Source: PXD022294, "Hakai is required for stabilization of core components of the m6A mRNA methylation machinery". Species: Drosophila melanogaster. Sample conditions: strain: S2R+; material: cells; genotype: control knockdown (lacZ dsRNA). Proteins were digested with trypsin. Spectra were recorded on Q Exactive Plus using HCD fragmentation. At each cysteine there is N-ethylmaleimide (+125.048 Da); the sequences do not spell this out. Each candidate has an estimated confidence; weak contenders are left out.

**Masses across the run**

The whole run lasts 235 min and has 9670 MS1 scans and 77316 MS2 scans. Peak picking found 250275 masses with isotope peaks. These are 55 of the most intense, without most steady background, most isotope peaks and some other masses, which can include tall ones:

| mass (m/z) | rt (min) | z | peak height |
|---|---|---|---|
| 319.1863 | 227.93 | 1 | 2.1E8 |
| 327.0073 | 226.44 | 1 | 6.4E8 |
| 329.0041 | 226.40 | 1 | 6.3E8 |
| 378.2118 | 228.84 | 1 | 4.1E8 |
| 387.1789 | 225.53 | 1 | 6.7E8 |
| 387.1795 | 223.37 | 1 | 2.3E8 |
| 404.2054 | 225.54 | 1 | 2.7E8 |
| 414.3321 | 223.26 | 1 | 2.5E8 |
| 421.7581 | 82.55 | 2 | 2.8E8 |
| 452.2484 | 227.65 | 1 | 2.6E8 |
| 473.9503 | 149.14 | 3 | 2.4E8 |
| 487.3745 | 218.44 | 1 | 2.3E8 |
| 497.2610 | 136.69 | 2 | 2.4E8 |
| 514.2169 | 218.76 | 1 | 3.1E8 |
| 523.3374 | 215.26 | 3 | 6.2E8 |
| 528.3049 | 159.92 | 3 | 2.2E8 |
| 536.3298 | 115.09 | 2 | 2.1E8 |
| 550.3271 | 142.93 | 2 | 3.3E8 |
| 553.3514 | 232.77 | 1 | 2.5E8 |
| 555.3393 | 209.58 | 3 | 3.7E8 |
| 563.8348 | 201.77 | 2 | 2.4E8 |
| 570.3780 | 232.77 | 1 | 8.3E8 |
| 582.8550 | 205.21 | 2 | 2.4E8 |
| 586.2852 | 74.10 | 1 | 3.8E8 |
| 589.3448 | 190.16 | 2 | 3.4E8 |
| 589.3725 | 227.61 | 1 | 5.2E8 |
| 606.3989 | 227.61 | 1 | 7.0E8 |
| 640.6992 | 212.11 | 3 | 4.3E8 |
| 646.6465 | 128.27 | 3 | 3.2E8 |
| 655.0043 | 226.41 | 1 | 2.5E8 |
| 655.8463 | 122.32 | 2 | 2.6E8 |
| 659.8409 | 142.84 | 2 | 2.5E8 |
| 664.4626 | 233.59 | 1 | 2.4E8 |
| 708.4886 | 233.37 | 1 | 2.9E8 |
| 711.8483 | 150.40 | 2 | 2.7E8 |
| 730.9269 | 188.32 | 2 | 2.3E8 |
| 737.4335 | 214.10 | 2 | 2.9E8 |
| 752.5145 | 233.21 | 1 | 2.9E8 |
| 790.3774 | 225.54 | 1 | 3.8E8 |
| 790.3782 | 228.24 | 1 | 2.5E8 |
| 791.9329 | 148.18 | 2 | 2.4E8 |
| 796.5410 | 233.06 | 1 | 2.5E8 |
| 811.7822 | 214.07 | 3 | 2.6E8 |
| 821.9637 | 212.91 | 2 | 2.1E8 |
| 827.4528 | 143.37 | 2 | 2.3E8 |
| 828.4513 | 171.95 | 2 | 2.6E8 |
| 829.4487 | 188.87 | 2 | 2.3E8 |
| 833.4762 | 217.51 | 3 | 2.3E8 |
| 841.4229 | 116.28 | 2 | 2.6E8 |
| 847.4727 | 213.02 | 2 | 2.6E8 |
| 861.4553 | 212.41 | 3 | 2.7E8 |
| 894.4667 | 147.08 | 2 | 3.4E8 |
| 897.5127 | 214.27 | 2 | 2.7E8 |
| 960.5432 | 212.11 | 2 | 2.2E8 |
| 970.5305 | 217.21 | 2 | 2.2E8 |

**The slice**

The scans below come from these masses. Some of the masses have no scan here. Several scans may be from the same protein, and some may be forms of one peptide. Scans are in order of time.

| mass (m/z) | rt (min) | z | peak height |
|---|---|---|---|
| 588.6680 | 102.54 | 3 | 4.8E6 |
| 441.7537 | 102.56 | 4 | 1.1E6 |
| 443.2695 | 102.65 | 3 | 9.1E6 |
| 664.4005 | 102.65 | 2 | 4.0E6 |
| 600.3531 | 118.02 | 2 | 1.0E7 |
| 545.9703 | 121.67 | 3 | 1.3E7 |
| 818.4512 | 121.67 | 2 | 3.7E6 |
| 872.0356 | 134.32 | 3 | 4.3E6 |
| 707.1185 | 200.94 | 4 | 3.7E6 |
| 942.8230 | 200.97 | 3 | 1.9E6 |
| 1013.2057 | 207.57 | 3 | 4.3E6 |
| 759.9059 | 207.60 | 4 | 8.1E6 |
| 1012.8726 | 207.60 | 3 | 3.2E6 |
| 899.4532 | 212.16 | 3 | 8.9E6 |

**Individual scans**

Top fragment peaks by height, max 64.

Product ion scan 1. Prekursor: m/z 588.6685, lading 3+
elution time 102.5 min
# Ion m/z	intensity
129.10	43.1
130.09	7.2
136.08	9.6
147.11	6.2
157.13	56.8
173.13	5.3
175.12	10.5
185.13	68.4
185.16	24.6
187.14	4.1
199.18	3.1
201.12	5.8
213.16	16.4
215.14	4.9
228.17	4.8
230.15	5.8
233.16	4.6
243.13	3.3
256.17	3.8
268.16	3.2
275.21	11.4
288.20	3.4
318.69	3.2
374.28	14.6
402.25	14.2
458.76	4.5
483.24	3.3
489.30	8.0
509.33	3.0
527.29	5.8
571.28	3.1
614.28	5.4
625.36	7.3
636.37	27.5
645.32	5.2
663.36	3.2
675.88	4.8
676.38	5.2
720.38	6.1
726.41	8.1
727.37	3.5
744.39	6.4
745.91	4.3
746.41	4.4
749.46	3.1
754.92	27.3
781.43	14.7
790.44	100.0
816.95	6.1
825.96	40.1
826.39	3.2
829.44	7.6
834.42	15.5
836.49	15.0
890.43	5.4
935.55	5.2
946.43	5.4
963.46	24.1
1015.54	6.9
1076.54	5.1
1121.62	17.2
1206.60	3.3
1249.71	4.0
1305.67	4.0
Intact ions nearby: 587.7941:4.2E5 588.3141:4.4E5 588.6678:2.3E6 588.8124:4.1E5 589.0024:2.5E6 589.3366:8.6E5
Rank 1: LAAGTTKGEVSIFDVKK
Reliability: 99%
Also possible: none close
Annotation: 129.10 -> y1-H2O; 130.09 -> y1-NH3; 147.11 -> y1; 157.13 -> a2; 173.13 -> internal-SI-CO; 185.13 -> b2; 201.12 -> internal-SI; 228.17 -> a3; 230.15 -> internal-TK; 256.17 -> b3; 275.21 -> y2; 318.69 -> y5++; 374.28 -> y3; 489.30 -> y4; 527.29 -> y15+++; 625.36 -> y11++; 636.37 -> y5; 675.88 -> y12++; 676.38 -> y12++ 13C; 726.41 -> y13++; 745.91 -> y14-H2O++; 746.41 -> y14-NH3++; 749.46 -> y6; 754.92 -> y14++; 781.43 -> y15-H2O++; 790.44 -> y15++; 816.95 -> y16-H2O++; 825.96 -> y16++; 829.44 -> b9; 836.49 -> y7; 935.55 -> y8; 1015.54 -> b11; 1121.62 -> y10; 1249.71 -> y11

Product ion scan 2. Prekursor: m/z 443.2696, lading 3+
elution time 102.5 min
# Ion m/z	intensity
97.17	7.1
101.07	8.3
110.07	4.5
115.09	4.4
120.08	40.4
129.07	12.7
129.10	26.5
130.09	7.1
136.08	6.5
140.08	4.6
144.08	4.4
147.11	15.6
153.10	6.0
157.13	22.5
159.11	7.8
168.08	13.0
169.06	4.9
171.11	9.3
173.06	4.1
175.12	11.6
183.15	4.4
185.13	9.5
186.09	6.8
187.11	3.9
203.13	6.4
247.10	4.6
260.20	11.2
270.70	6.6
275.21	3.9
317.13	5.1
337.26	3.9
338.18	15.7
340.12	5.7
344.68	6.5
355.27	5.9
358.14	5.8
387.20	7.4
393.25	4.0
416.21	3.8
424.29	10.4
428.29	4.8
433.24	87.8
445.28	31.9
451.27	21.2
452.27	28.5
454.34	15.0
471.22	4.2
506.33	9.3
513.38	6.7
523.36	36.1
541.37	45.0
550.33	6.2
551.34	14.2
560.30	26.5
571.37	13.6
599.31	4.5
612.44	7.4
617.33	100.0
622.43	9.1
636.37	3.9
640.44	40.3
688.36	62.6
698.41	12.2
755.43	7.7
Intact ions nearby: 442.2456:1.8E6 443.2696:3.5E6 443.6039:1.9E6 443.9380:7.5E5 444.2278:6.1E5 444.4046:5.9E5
Rank 1: KLLVSVAGDGQLK
Reliability: 99%
Also possible: none close
Annotation: 101.07 -> Imm-Q; 129.07 -> internal-AG; 129.10 -> y1-H2O; 130.09 -> y1-NH3; 147.11 -> y1; 159.11 -> internal-VS-CO; 171.11 -> internal-VA; 173.06 -> internal-GD; 186.09 -> internal-GQ; 187.11 -> internal-VS; 260.20 -> y2; 337.26 -> b3-H2O; 344.68 -> y7++; 355.27 -> b3; 358.14 -> internal-GDGQ; 445.28 -> y4; 454.34 -> b4; 513.38 -> a5; 523.36 -> b5-H2O; 541.37 -> b5; 560.30 -> y5; 599.31 -> y6-H2O; 612.44 -> a6; 617.33 -> y6; 622.43 -> b6-H2O; 640.44 -> b6; 688.36 -> y7

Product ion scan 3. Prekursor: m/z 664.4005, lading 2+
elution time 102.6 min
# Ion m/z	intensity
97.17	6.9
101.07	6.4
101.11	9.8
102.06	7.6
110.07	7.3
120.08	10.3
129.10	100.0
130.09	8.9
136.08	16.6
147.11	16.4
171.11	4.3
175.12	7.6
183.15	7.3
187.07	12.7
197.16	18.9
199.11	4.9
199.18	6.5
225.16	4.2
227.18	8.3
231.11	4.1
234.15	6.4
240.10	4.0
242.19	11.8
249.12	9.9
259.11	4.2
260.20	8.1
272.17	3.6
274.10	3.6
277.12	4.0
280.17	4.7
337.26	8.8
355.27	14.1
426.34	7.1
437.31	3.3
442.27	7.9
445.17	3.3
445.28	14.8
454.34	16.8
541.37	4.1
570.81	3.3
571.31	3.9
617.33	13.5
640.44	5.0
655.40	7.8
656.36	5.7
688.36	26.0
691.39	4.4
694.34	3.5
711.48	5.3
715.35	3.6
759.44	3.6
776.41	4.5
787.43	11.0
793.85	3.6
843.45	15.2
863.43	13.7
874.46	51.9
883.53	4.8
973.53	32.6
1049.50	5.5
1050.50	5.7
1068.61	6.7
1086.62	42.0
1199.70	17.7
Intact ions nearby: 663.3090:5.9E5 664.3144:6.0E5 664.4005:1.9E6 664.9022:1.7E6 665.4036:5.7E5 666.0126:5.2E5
Same neutral mass as scan 2, at another charge and at about the same time. Shared peaks include scan 2's b4, b5, b6, y1, y2, y4, y6 and y7.
Rank 1: KLLVSVAGDGQLK
Reliability: 99%
Also possible: none close
Annotation: 101.07 -> Imm-Q; 101.11 -> a1; 129.10 -> y1-H2O; 130.09 -> y1-NH3; 147.11 -> y1; 171.11 -> internal-VA; 199.18 -> internal-LL-CO; 225.16 -> b2-NH3; 227.18 -> internal-LL; 242.19 -> b2; 260.20 -> y2; 337.26 -> b3-H2O; 355.27 -> b3; 426.34 -> a4; 437.31 -> b4-NH3; 442.27 -> b9++; 445.28 -> y4; 454.34 -> b4; 541.37 -> b5; 617.33 -> y6; 640.44 -> b6; 655.40 -> prec-H2O++; 688.36 -> y7; 711.48 -> b7; 787.43 -> y8; 874.46 -> y9; 883.53 -> b9; 973.53 -> y10; 1068.61 -> b11; 1086.62 -> y11; 1199.70 -> y12

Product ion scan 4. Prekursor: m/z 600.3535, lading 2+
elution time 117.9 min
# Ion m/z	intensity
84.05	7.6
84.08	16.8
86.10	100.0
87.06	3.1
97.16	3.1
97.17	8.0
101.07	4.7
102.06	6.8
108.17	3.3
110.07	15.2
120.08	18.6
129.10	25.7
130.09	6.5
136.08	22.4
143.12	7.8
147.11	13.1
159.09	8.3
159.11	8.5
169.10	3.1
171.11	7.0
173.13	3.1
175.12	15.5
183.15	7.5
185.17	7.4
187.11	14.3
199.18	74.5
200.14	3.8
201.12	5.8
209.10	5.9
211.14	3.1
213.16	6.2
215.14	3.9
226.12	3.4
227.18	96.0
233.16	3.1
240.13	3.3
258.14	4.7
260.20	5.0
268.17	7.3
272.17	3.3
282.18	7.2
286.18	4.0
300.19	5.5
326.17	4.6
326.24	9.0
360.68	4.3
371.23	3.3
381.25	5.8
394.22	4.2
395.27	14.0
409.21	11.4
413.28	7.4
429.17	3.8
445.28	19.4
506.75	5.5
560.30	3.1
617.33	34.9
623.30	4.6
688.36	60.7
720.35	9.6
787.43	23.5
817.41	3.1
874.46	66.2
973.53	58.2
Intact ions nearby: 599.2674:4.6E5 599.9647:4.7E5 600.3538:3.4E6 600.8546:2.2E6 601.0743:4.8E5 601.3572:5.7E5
Against scan 3, this peptide measures about 128.09 Da lighter. Recurring here: scan 3's y1, y2, y4, y6, y7, y8, y9 and y10. Moved by the same mass: that scan's b3 to 227.18 (b2 here), b4 to 326.24 (b3 here), b5 to 413.28 (b4 here).
Rank 1: LLVSVAGDGQLK
Reliability: 99%
Also possible: none close
Annotation: 84.05 -> Imm-Q-NH3; 84.08 -> Imm-K-NH3; 86.10 -> Imm-L/I; 101.07 -> Imm-Q; 129.10 -> y1-H2O; 130.09 -> y1-NH3; 143.12 -> internal-VA-CO; 147.11 -> y1; 159.11 -> internal-VS-CO; 169.10 -> internal-VS-H2O; 171.11 -> internal-VA; 185.17 -> internal-LV-CO; 187.11 -> internal-VS; 199.18 -> a2; 213.16 -> internal-LV; 227.18 -> b2; 240.13 -> internal-SVA-H2O; 258.14 -> internal-SVA; 260.20 -> y2; 268.17 -> internal-VSV-H2O; 282.18 -> internal-LVS-H2O; 286.18 -> internal-VSV; 300.19 -> internal-LVS; 326.24 -> b3; 371.23 -> y3-NH3; 394.22 -> y8++; 395.27 -> b4-H2O; 413.28 -> b4; 445.28 -> y4; 560.30 -> y5; 617.33 -> y6; 688.36 -> y7; 787.43 -> y8; 874.46 -> y9; 973.53 -> y10

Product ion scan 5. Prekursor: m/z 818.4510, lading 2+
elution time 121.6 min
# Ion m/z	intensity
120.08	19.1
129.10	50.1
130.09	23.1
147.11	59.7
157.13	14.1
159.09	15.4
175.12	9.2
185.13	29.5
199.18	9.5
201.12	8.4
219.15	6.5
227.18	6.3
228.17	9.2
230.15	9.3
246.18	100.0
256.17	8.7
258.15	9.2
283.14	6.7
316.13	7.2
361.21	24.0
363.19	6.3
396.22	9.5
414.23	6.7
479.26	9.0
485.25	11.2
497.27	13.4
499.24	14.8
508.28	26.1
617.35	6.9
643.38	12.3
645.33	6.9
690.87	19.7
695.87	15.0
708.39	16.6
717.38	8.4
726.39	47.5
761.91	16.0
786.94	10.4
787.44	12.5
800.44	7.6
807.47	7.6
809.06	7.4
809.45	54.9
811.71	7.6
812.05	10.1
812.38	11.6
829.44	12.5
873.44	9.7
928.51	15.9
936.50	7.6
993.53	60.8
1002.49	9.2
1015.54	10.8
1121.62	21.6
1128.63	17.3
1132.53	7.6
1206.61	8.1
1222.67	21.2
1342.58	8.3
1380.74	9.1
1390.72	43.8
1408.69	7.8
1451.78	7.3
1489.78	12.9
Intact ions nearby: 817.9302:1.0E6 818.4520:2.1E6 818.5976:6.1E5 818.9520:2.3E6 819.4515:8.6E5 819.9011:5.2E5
Against scan 1, the neutral mass is about 128.10 Da lighter. Recurring here: scan 1's b2, b3, b9, b11 and y1. Moved by the same mass: scan 1's y3 to 246.18 (y2 here), y4 to 361.21 (y3 here), y5 to 508.28 (y4 here), y7 to 708.39 (y6 here), y8 to 807.47 (y7 here).
Rank 1: LAAGTTKGEVSIFDVK
Reliability: 99%
Also possible: none close
Annotation: 120.08 -> Imm-F; 129.10 -> y1-H2O; 130.09 -> y1-NH3; 147.11 -> y1; 157.13 -> a2; 185.13 -> b2; 201.12 -> internal-SI; 228.17 -> a3; 230.15 -> internal-TK; 246.18 -> y2; 256.17 -> b3; 361.21 -> y3; 396.22 -> b5-H2O; 414.23 -> b5; 497.27 -> y9++; 508.28 -> y4; 643.38 -> b7; 690.87 -> y13++; 695.87 -> b14++; 708.39 -> y6; 717.38 -> y14-H2O++; 726.39 -> y14++; 761.91 -> y15++; 807.47 -> y7; 809.45 -> prec-H2O++; 829.44 -> b9; 928.51 -> b10; 936.50 -> y8; 993.53 -> y9; 1015.54 -> b11; 1121.62 -> y10; 1128.63 -> b12; 1222.67 -> y11; 1380.74 -> y13; 1390.72 -> b14; 1451.78 -> y14; 1489.78 -> b15

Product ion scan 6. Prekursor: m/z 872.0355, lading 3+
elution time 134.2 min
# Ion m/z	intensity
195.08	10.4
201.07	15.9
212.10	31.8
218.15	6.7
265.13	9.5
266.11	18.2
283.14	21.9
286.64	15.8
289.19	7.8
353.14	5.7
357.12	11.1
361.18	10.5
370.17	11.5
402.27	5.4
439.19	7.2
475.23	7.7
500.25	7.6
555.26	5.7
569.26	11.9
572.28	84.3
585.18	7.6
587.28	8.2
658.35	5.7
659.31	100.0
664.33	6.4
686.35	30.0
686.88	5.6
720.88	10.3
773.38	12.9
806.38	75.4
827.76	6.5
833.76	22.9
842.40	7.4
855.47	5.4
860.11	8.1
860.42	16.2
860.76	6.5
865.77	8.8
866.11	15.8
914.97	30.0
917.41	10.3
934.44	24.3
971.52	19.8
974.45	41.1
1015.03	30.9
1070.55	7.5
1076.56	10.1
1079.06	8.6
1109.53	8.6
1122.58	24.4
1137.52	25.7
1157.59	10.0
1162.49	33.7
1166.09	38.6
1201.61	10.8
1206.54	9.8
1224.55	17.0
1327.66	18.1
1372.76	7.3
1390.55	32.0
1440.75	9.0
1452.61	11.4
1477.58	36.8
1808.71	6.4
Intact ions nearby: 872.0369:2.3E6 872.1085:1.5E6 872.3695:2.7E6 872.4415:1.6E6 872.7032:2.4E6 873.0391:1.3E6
Rank 1: LRDDSVSSNYSCCQFSPNGER
Reliability: 99%
Also possible: none close
Annotation: 212.10 -> internal-PN; 286.64 -> y5++; 357.12 -> internal-CQ; 361.18 -> y3; 475.23 -> y4; 500.25 -> b4; 555.26 -> y5-NH3; 569.26 -> b10++; 572.28 -> y5; 585.18 -> internal-CCQ; 587.28 -> b5; 658.35 -> a6; 659.31 -> y6; 686.35 -> b6; 773.38 -> b7; 806.38 -> y7; 842.40 -> b8-H2O; 860.42 -> b8; 917.41 -> y8-NH3; 934.44 -> y8; 974.45 -> b9; 1109.53 -> a10; 1137.52 -> b10; 1162.49 -> y9; 1206.54 -> b11-H2O; 1224.55 -> b11; 1390.55 -> y10; 1452.61 -> b12; 1477.58 -> y11; 1808.71 -> b14

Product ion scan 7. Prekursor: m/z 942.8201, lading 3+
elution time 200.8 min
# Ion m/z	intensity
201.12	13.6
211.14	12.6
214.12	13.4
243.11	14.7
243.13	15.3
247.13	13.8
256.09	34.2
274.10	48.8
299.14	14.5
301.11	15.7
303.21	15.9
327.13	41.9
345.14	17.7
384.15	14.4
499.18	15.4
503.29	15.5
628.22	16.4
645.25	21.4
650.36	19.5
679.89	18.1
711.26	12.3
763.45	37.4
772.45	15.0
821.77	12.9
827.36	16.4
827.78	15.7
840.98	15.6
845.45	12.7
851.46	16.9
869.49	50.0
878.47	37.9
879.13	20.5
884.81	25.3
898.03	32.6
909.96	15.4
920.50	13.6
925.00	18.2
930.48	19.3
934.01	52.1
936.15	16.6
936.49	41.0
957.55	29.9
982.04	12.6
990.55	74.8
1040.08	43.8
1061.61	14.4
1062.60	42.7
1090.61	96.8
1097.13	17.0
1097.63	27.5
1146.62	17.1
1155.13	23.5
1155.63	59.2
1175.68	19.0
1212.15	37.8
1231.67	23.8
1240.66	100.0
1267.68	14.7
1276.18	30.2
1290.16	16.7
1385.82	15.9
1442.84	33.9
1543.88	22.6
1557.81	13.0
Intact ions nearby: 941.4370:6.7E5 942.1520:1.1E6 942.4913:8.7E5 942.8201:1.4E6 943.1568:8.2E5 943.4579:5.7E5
Rank 1: GDTAGNETVLEGHTGPILALDLFAERK with an M+2 precursor
Reliability: 99%
Also possible: none close
Annotation: 201.12 -> internal-TV; 211.14 -> internal-PI; 243.11 -> internal-AGN; 243.13 -> internal-LE; 256.09 -> b3-H2O; 274.10 -> b3; 301.11 -> internal-GNE; 303.21 -> y2; 327.13 -> b4-H2O; 345.14 -> b4; 384.15 -> b5-H2O; 499.18 -> b6-NH3; 503.29 -> y4; 628.22 -> b7-NH3; 645.25 -> b7; 650.36 -> y5; 763.45 -> y6; 772.45 -> y14++; 827.36 -> b9-H2O; 840.98 -> y15++; 869.49 -> y16++; 878.47 -> y7; 884.81 -> y25+++; 925.00 -> y17-H2O++; 934.01 -> y17++; 936.15 -> prec-H2O+++; 936.49 -> prec-NH3+++; 982.04 -> y18-NH3++; 990.55 -> y18++; 1040.08 -> y19++; 1062.60 -> y9; 1090.61 -> y20++; 1146.62 -> y21-NH3++; 1155.13 -> y21++; 1155.63 -> y21++ 13C; 1175.68 -> y10; 1212.15 -> y22++; 1231.67 -> y23-H2O++; 1240.66 -> y23++; 1267.68 -> y24-NH3++; 1276.18 -> y24++; 1385.82 -> y12; 1442.84 -> y13; 1543.88 -> y14

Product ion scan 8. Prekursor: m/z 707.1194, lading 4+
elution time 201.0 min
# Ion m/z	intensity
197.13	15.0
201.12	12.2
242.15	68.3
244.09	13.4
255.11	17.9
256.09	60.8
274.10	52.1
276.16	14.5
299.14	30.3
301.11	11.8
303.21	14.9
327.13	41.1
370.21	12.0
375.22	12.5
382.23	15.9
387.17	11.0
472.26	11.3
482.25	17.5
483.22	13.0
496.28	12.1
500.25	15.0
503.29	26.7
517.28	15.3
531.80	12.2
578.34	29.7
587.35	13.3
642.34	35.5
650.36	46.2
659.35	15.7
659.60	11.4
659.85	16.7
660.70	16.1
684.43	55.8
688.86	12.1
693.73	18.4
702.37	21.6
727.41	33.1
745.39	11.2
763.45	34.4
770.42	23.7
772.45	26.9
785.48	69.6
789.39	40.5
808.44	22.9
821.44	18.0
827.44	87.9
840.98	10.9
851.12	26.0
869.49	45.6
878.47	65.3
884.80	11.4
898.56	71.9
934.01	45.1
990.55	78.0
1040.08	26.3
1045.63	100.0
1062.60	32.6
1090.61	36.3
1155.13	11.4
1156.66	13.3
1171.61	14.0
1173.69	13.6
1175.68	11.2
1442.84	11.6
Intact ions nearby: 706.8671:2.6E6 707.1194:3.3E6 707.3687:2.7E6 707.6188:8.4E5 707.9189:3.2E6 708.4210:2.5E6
Rank 1: GDTAGNETVLEGHTGPILALDLFAERK with an M+1 precursor
Reliability: 98%
Also possible: none close
Annotation: 201.12 -> internal-TV; 244.09 -> internal-NE; 256.09 -> b3-H2O; 274.10 -> b3; 301.11 -> internal-GNE; 303.21 -> y2; 327.13 -> b4-H2O; 382.23 -> y6++; 496.28 -> y8++; 503.29 -> y4; 531.80 -> y9++; 650.36 -> y5; 660.70 -> y18+++; 693.73 -> y19+++; 702.37 -> prec-H2O++++; 727.41 -> y20+++; 763.45 -> y6; 770.42 -> y21+++; 772.45 -> y14++; 808.44 -> y22+++; 827.44 -> y23+++; 840.98 -> y15++; 851.12 -> y24+++; 869.49 -> y16++; 878.47 -> y7; 884.80 -> y25+++; 934.01 -> y17++; 990.55 -> y18++; 1040.08 -> y19++; 1062.60 -> y9; 1090.61 -> y20++; 1155.13 -> y21++; 1175.68 -> y10; 1442.84 -> y13

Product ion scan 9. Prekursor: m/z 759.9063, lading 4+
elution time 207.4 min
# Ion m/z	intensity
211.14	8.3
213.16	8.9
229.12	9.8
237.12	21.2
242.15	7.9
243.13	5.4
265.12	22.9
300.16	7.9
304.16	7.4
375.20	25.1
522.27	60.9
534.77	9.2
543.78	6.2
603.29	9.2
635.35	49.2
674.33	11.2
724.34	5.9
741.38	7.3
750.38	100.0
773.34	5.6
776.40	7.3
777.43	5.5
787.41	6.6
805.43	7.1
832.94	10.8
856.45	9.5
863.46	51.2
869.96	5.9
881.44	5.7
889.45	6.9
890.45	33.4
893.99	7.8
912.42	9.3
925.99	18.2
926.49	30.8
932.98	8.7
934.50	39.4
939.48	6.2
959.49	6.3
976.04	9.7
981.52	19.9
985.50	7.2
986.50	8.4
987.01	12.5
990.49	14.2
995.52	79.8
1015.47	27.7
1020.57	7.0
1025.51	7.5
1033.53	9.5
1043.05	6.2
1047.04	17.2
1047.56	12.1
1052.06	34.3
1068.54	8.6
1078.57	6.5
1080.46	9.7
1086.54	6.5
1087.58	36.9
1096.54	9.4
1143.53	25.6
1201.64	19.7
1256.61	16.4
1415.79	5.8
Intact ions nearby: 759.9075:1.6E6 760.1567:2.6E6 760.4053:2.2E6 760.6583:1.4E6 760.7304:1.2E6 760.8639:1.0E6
Rank 1: VLKGDTAGNETVLEGHTGPILALDLFAER
Reliability: 99%
Also possible: none close
Annotation: 211.14 -> internal-PI; 213.16 -> b2; 229.12 -> internal-LD; 243.13 -> internal-LE; 300.16 -> internal-LEG; 304.16 -> y2; 375.20 -> y3; 522.27 -> y4; 534.77 -> b11-H2O++; 543.78 -> b11++; 635.35 -> y5; 750.38 -> y6; 856.45 -> b9; 863.46 -> y7; 869.96 -> y16++; 881.44 -> b18-H2O++; 890.45 -> b18++; 934.50 -> y8; 976.04 -> y18++; 985.50 -> b10; 986.50 -> b10 13C; 987.01 -> b20-NH3++; 995.52 -> b20++; 1043.05 -> b21-H2O++; 1052.06 -> b21++; 1068.54 -> b11-H2O; 1078.57 -> b22-H2O++; 1086.54 -> b11; 1087.58 -> b22++; 1201.64 -> b24++; 1415.79 -> y13
Likely also present: TYIQCLASICR (2+, m/z 760.86): 265.12 -> b2; 603.29 -> y4; 674.33 -> y5; 787.41 -> y6; 1015.47 -> y7; 1143.53 -> y8; 1256.61 -> y9

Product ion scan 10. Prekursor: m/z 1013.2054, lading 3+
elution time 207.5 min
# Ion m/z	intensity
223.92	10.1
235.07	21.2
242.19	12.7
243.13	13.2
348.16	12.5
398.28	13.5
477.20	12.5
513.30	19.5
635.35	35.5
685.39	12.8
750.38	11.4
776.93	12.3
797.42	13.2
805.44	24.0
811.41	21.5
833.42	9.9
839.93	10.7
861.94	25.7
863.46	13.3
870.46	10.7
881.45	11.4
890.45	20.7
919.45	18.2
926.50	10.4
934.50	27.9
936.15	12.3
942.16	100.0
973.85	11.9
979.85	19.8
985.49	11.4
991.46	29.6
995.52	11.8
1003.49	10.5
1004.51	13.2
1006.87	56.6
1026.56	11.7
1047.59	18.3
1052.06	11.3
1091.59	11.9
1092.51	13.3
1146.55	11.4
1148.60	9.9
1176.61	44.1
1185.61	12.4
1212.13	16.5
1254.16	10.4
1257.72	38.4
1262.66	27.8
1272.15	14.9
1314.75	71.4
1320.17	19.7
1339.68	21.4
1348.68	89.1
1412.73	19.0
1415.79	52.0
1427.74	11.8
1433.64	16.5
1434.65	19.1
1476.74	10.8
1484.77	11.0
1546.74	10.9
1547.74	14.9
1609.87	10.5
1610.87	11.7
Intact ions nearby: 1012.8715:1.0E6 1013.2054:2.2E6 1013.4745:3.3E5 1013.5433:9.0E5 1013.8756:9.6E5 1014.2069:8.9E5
Rank 1: VLKGDTAGNETVLEGHTGPILALDLFAER with an M+1 precursor
Reliability: 99%
Also possible: none close
Annotation: 242.19 -> internal-LK; 243.13 -> internal-LE; 398.28 -> b4; 513.30 -> b5; 635.35 -> y5; 685.39 -> b7; 750.38 -> y6; 776.93 -> y14++; 805.44 -> y15++; 811.41 -> b16++; 861.94 -> b17++; 863.46 -> y7; 881.45 -> b18-H2O++; 890.45 -> b18++; 926.50 -> y17++; 934.50 -> y8; 942.16 -> y27+++; 979.85 -> y28+++; 985.49 -> b10; 995.52 -> b20++; 1006.87 -> prec-H2O+++; 1026.56 -> y19++; 1047.59 -> y9; 1052.06 -> b21++; 1176.61 -> y22++; 1185.61 -> b12; 1212.13 -> y23++; 1257.72 -> y11; 1262.66 -> y24++; 1314.75 -> y12; 1320.17 -> y25++; 1339.68 -> y26-H2O++; 1348.68 -> y26++; 1412.73 -> y27++; 1415.79 -> y13; 1427.74 -> b14; 1484.77 -> b15; 1609.87 -> y15; 1610.87 -> y15 13C

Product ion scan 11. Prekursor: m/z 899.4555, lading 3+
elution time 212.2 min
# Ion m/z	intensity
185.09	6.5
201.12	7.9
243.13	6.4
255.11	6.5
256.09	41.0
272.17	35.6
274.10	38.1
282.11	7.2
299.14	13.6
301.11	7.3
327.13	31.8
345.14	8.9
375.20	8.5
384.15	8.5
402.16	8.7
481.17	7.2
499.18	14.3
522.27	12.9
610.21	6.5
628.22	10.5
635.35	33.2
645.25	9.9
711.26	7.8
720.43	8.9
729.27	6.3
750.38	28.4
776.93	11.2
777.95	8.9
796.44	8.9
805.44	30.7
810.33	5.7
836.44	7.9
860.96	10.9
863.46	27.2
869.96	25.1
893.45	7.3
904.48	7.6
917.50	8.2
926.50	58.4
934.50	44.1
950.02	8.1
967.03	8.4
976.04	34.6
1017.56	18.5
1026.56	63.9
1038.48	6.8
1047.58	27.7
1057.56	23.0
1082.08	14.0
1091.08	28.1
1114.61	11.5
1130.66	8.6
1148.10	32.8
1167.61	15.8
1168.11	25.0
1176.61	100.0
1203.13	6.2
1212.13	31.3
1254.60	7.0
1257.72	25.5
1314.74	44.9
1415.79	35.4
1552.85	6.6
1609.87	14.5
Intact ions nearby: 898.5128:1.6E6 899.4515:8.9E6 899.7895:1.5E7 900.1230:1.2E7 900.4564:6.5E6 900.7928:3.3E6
Relative to scan 9, the neutral mass is about 340.25 Da lighter. The peaks in common include scan 9's y4, y5, y6, y7, y8, y13, y16++ and y18++. Moved by the same mass: scan 9's b10 to 645.25 (b7 here).
Rank 1: GDTAGNETVLEGHTGPILALDLFAER
Reliability: 99%
Also possible: none close
Annotation: 201.12 -> internal-TV; 243.13 -> internal-LE; 256.09 -> b3-H2O; 274.10 -> b3; 301.11 -> internal-GNE; 327.13 -> b4-H2O; 345.14 -> b4; 375.20 -> y3; 384.15 -> b5-H2O; 402.16 -> b5; 499.18 -> b6-NH3; 522.27 -> y4; 628.22 -> b7-NH3; 635.35 -> y5; 645.25 -> b7; 729.27 -> b8-NH3; 750.38 -> y6; 776.93 -> y14++; 796.44 -> y15-H2O++; 805.44 -> y15++; 860.96 -> y16-H2O++; 863.46 -> y7; 869.96 -> y16++; 893.45 -> prec-H2O+++; 917.50 -> y17-H2O++; 926.50 -> y17++; 934.50 -> y8; 967.03 -> y18-H2O++; 976.04 -> y18++; 1017.56 -> y19-H2O++; 1026.56 -> y19++; 1047.58 -> y9; 1082.08 -> y20-H2O++; 1091.08 -> y20++; 1148.10 -> y21++; 1167.61 -> y22-H2O++; 1168.11 -> y22-NH3++; 1176.61 -> y22++; 1203.13 -> y23-H2O++; 1212.13 -> y23++; 1257.72 -> y11; 1314.74 -> y12; 1415.79 -> y13; 1552.85 -> y14; 1609.87 -> y15

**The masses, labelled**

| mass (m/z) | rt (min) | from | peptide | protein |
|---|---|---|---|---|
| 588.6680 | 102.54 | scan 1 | LAAGTTKGEVSIFDVKK | Ctf4 |
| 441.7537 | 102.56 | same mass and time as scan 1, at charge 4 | LAAGTTKGEVSIFDVKK | Ctf4 |
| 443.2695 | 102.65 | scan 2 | KLLVSVAGDGQLK | Ctf4 |
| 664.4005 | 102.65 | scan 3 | KLLVSVAGDGQLK | Ctf4 |
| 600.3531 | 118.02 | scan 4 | LLVSVAGDGQLK | Ctf4 |
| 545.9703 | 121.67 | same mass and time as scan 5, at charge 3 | LAAGTTKGEVSIFDVK | Ctf4 |
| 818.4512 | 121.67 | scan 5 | LAAGTTKGEVSIFDVK | Ctf4 |
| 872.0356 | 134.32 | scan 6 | LRDDSVSSNYSCCQFSPNGER | Ctf4 |
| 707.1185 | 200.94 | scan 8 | GDTAGNETVLEGHTGPILALDLFAERK with an M+1 precursor | Ctf4 |
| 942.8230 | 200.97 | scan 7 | GDTAGNETVLEGHTGPILALDLFAERK with an M+2 precursor | Ctf4 |
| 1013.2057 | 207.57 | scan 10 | VLKGDTAGNETVLEGHTGPILALDLFAER with an M+1 precursor | Ctf4 |
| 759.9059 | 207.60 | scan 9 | VLKGDTAGNETVLEGHTGPILALDLFAER | Ctf4 |
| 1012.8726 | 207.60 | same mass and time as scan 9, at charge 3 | VLKGDTAGNETVLEGHTGPILALDLFAER | Ctf4 |
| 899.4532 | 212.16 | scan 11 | GDTAGNETVLEGHTGPILALDLFAER | Ctf4 |

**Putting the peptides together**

- Scans 1, 2, 3, 4, 5, 6, 7, 8, 9, 10 and 11: 8 peptides of Chromosome transmission fidelity 4 (Ctf4, Q494K2). These scans cover residues 118-159 and 222-259 of its 895 residues.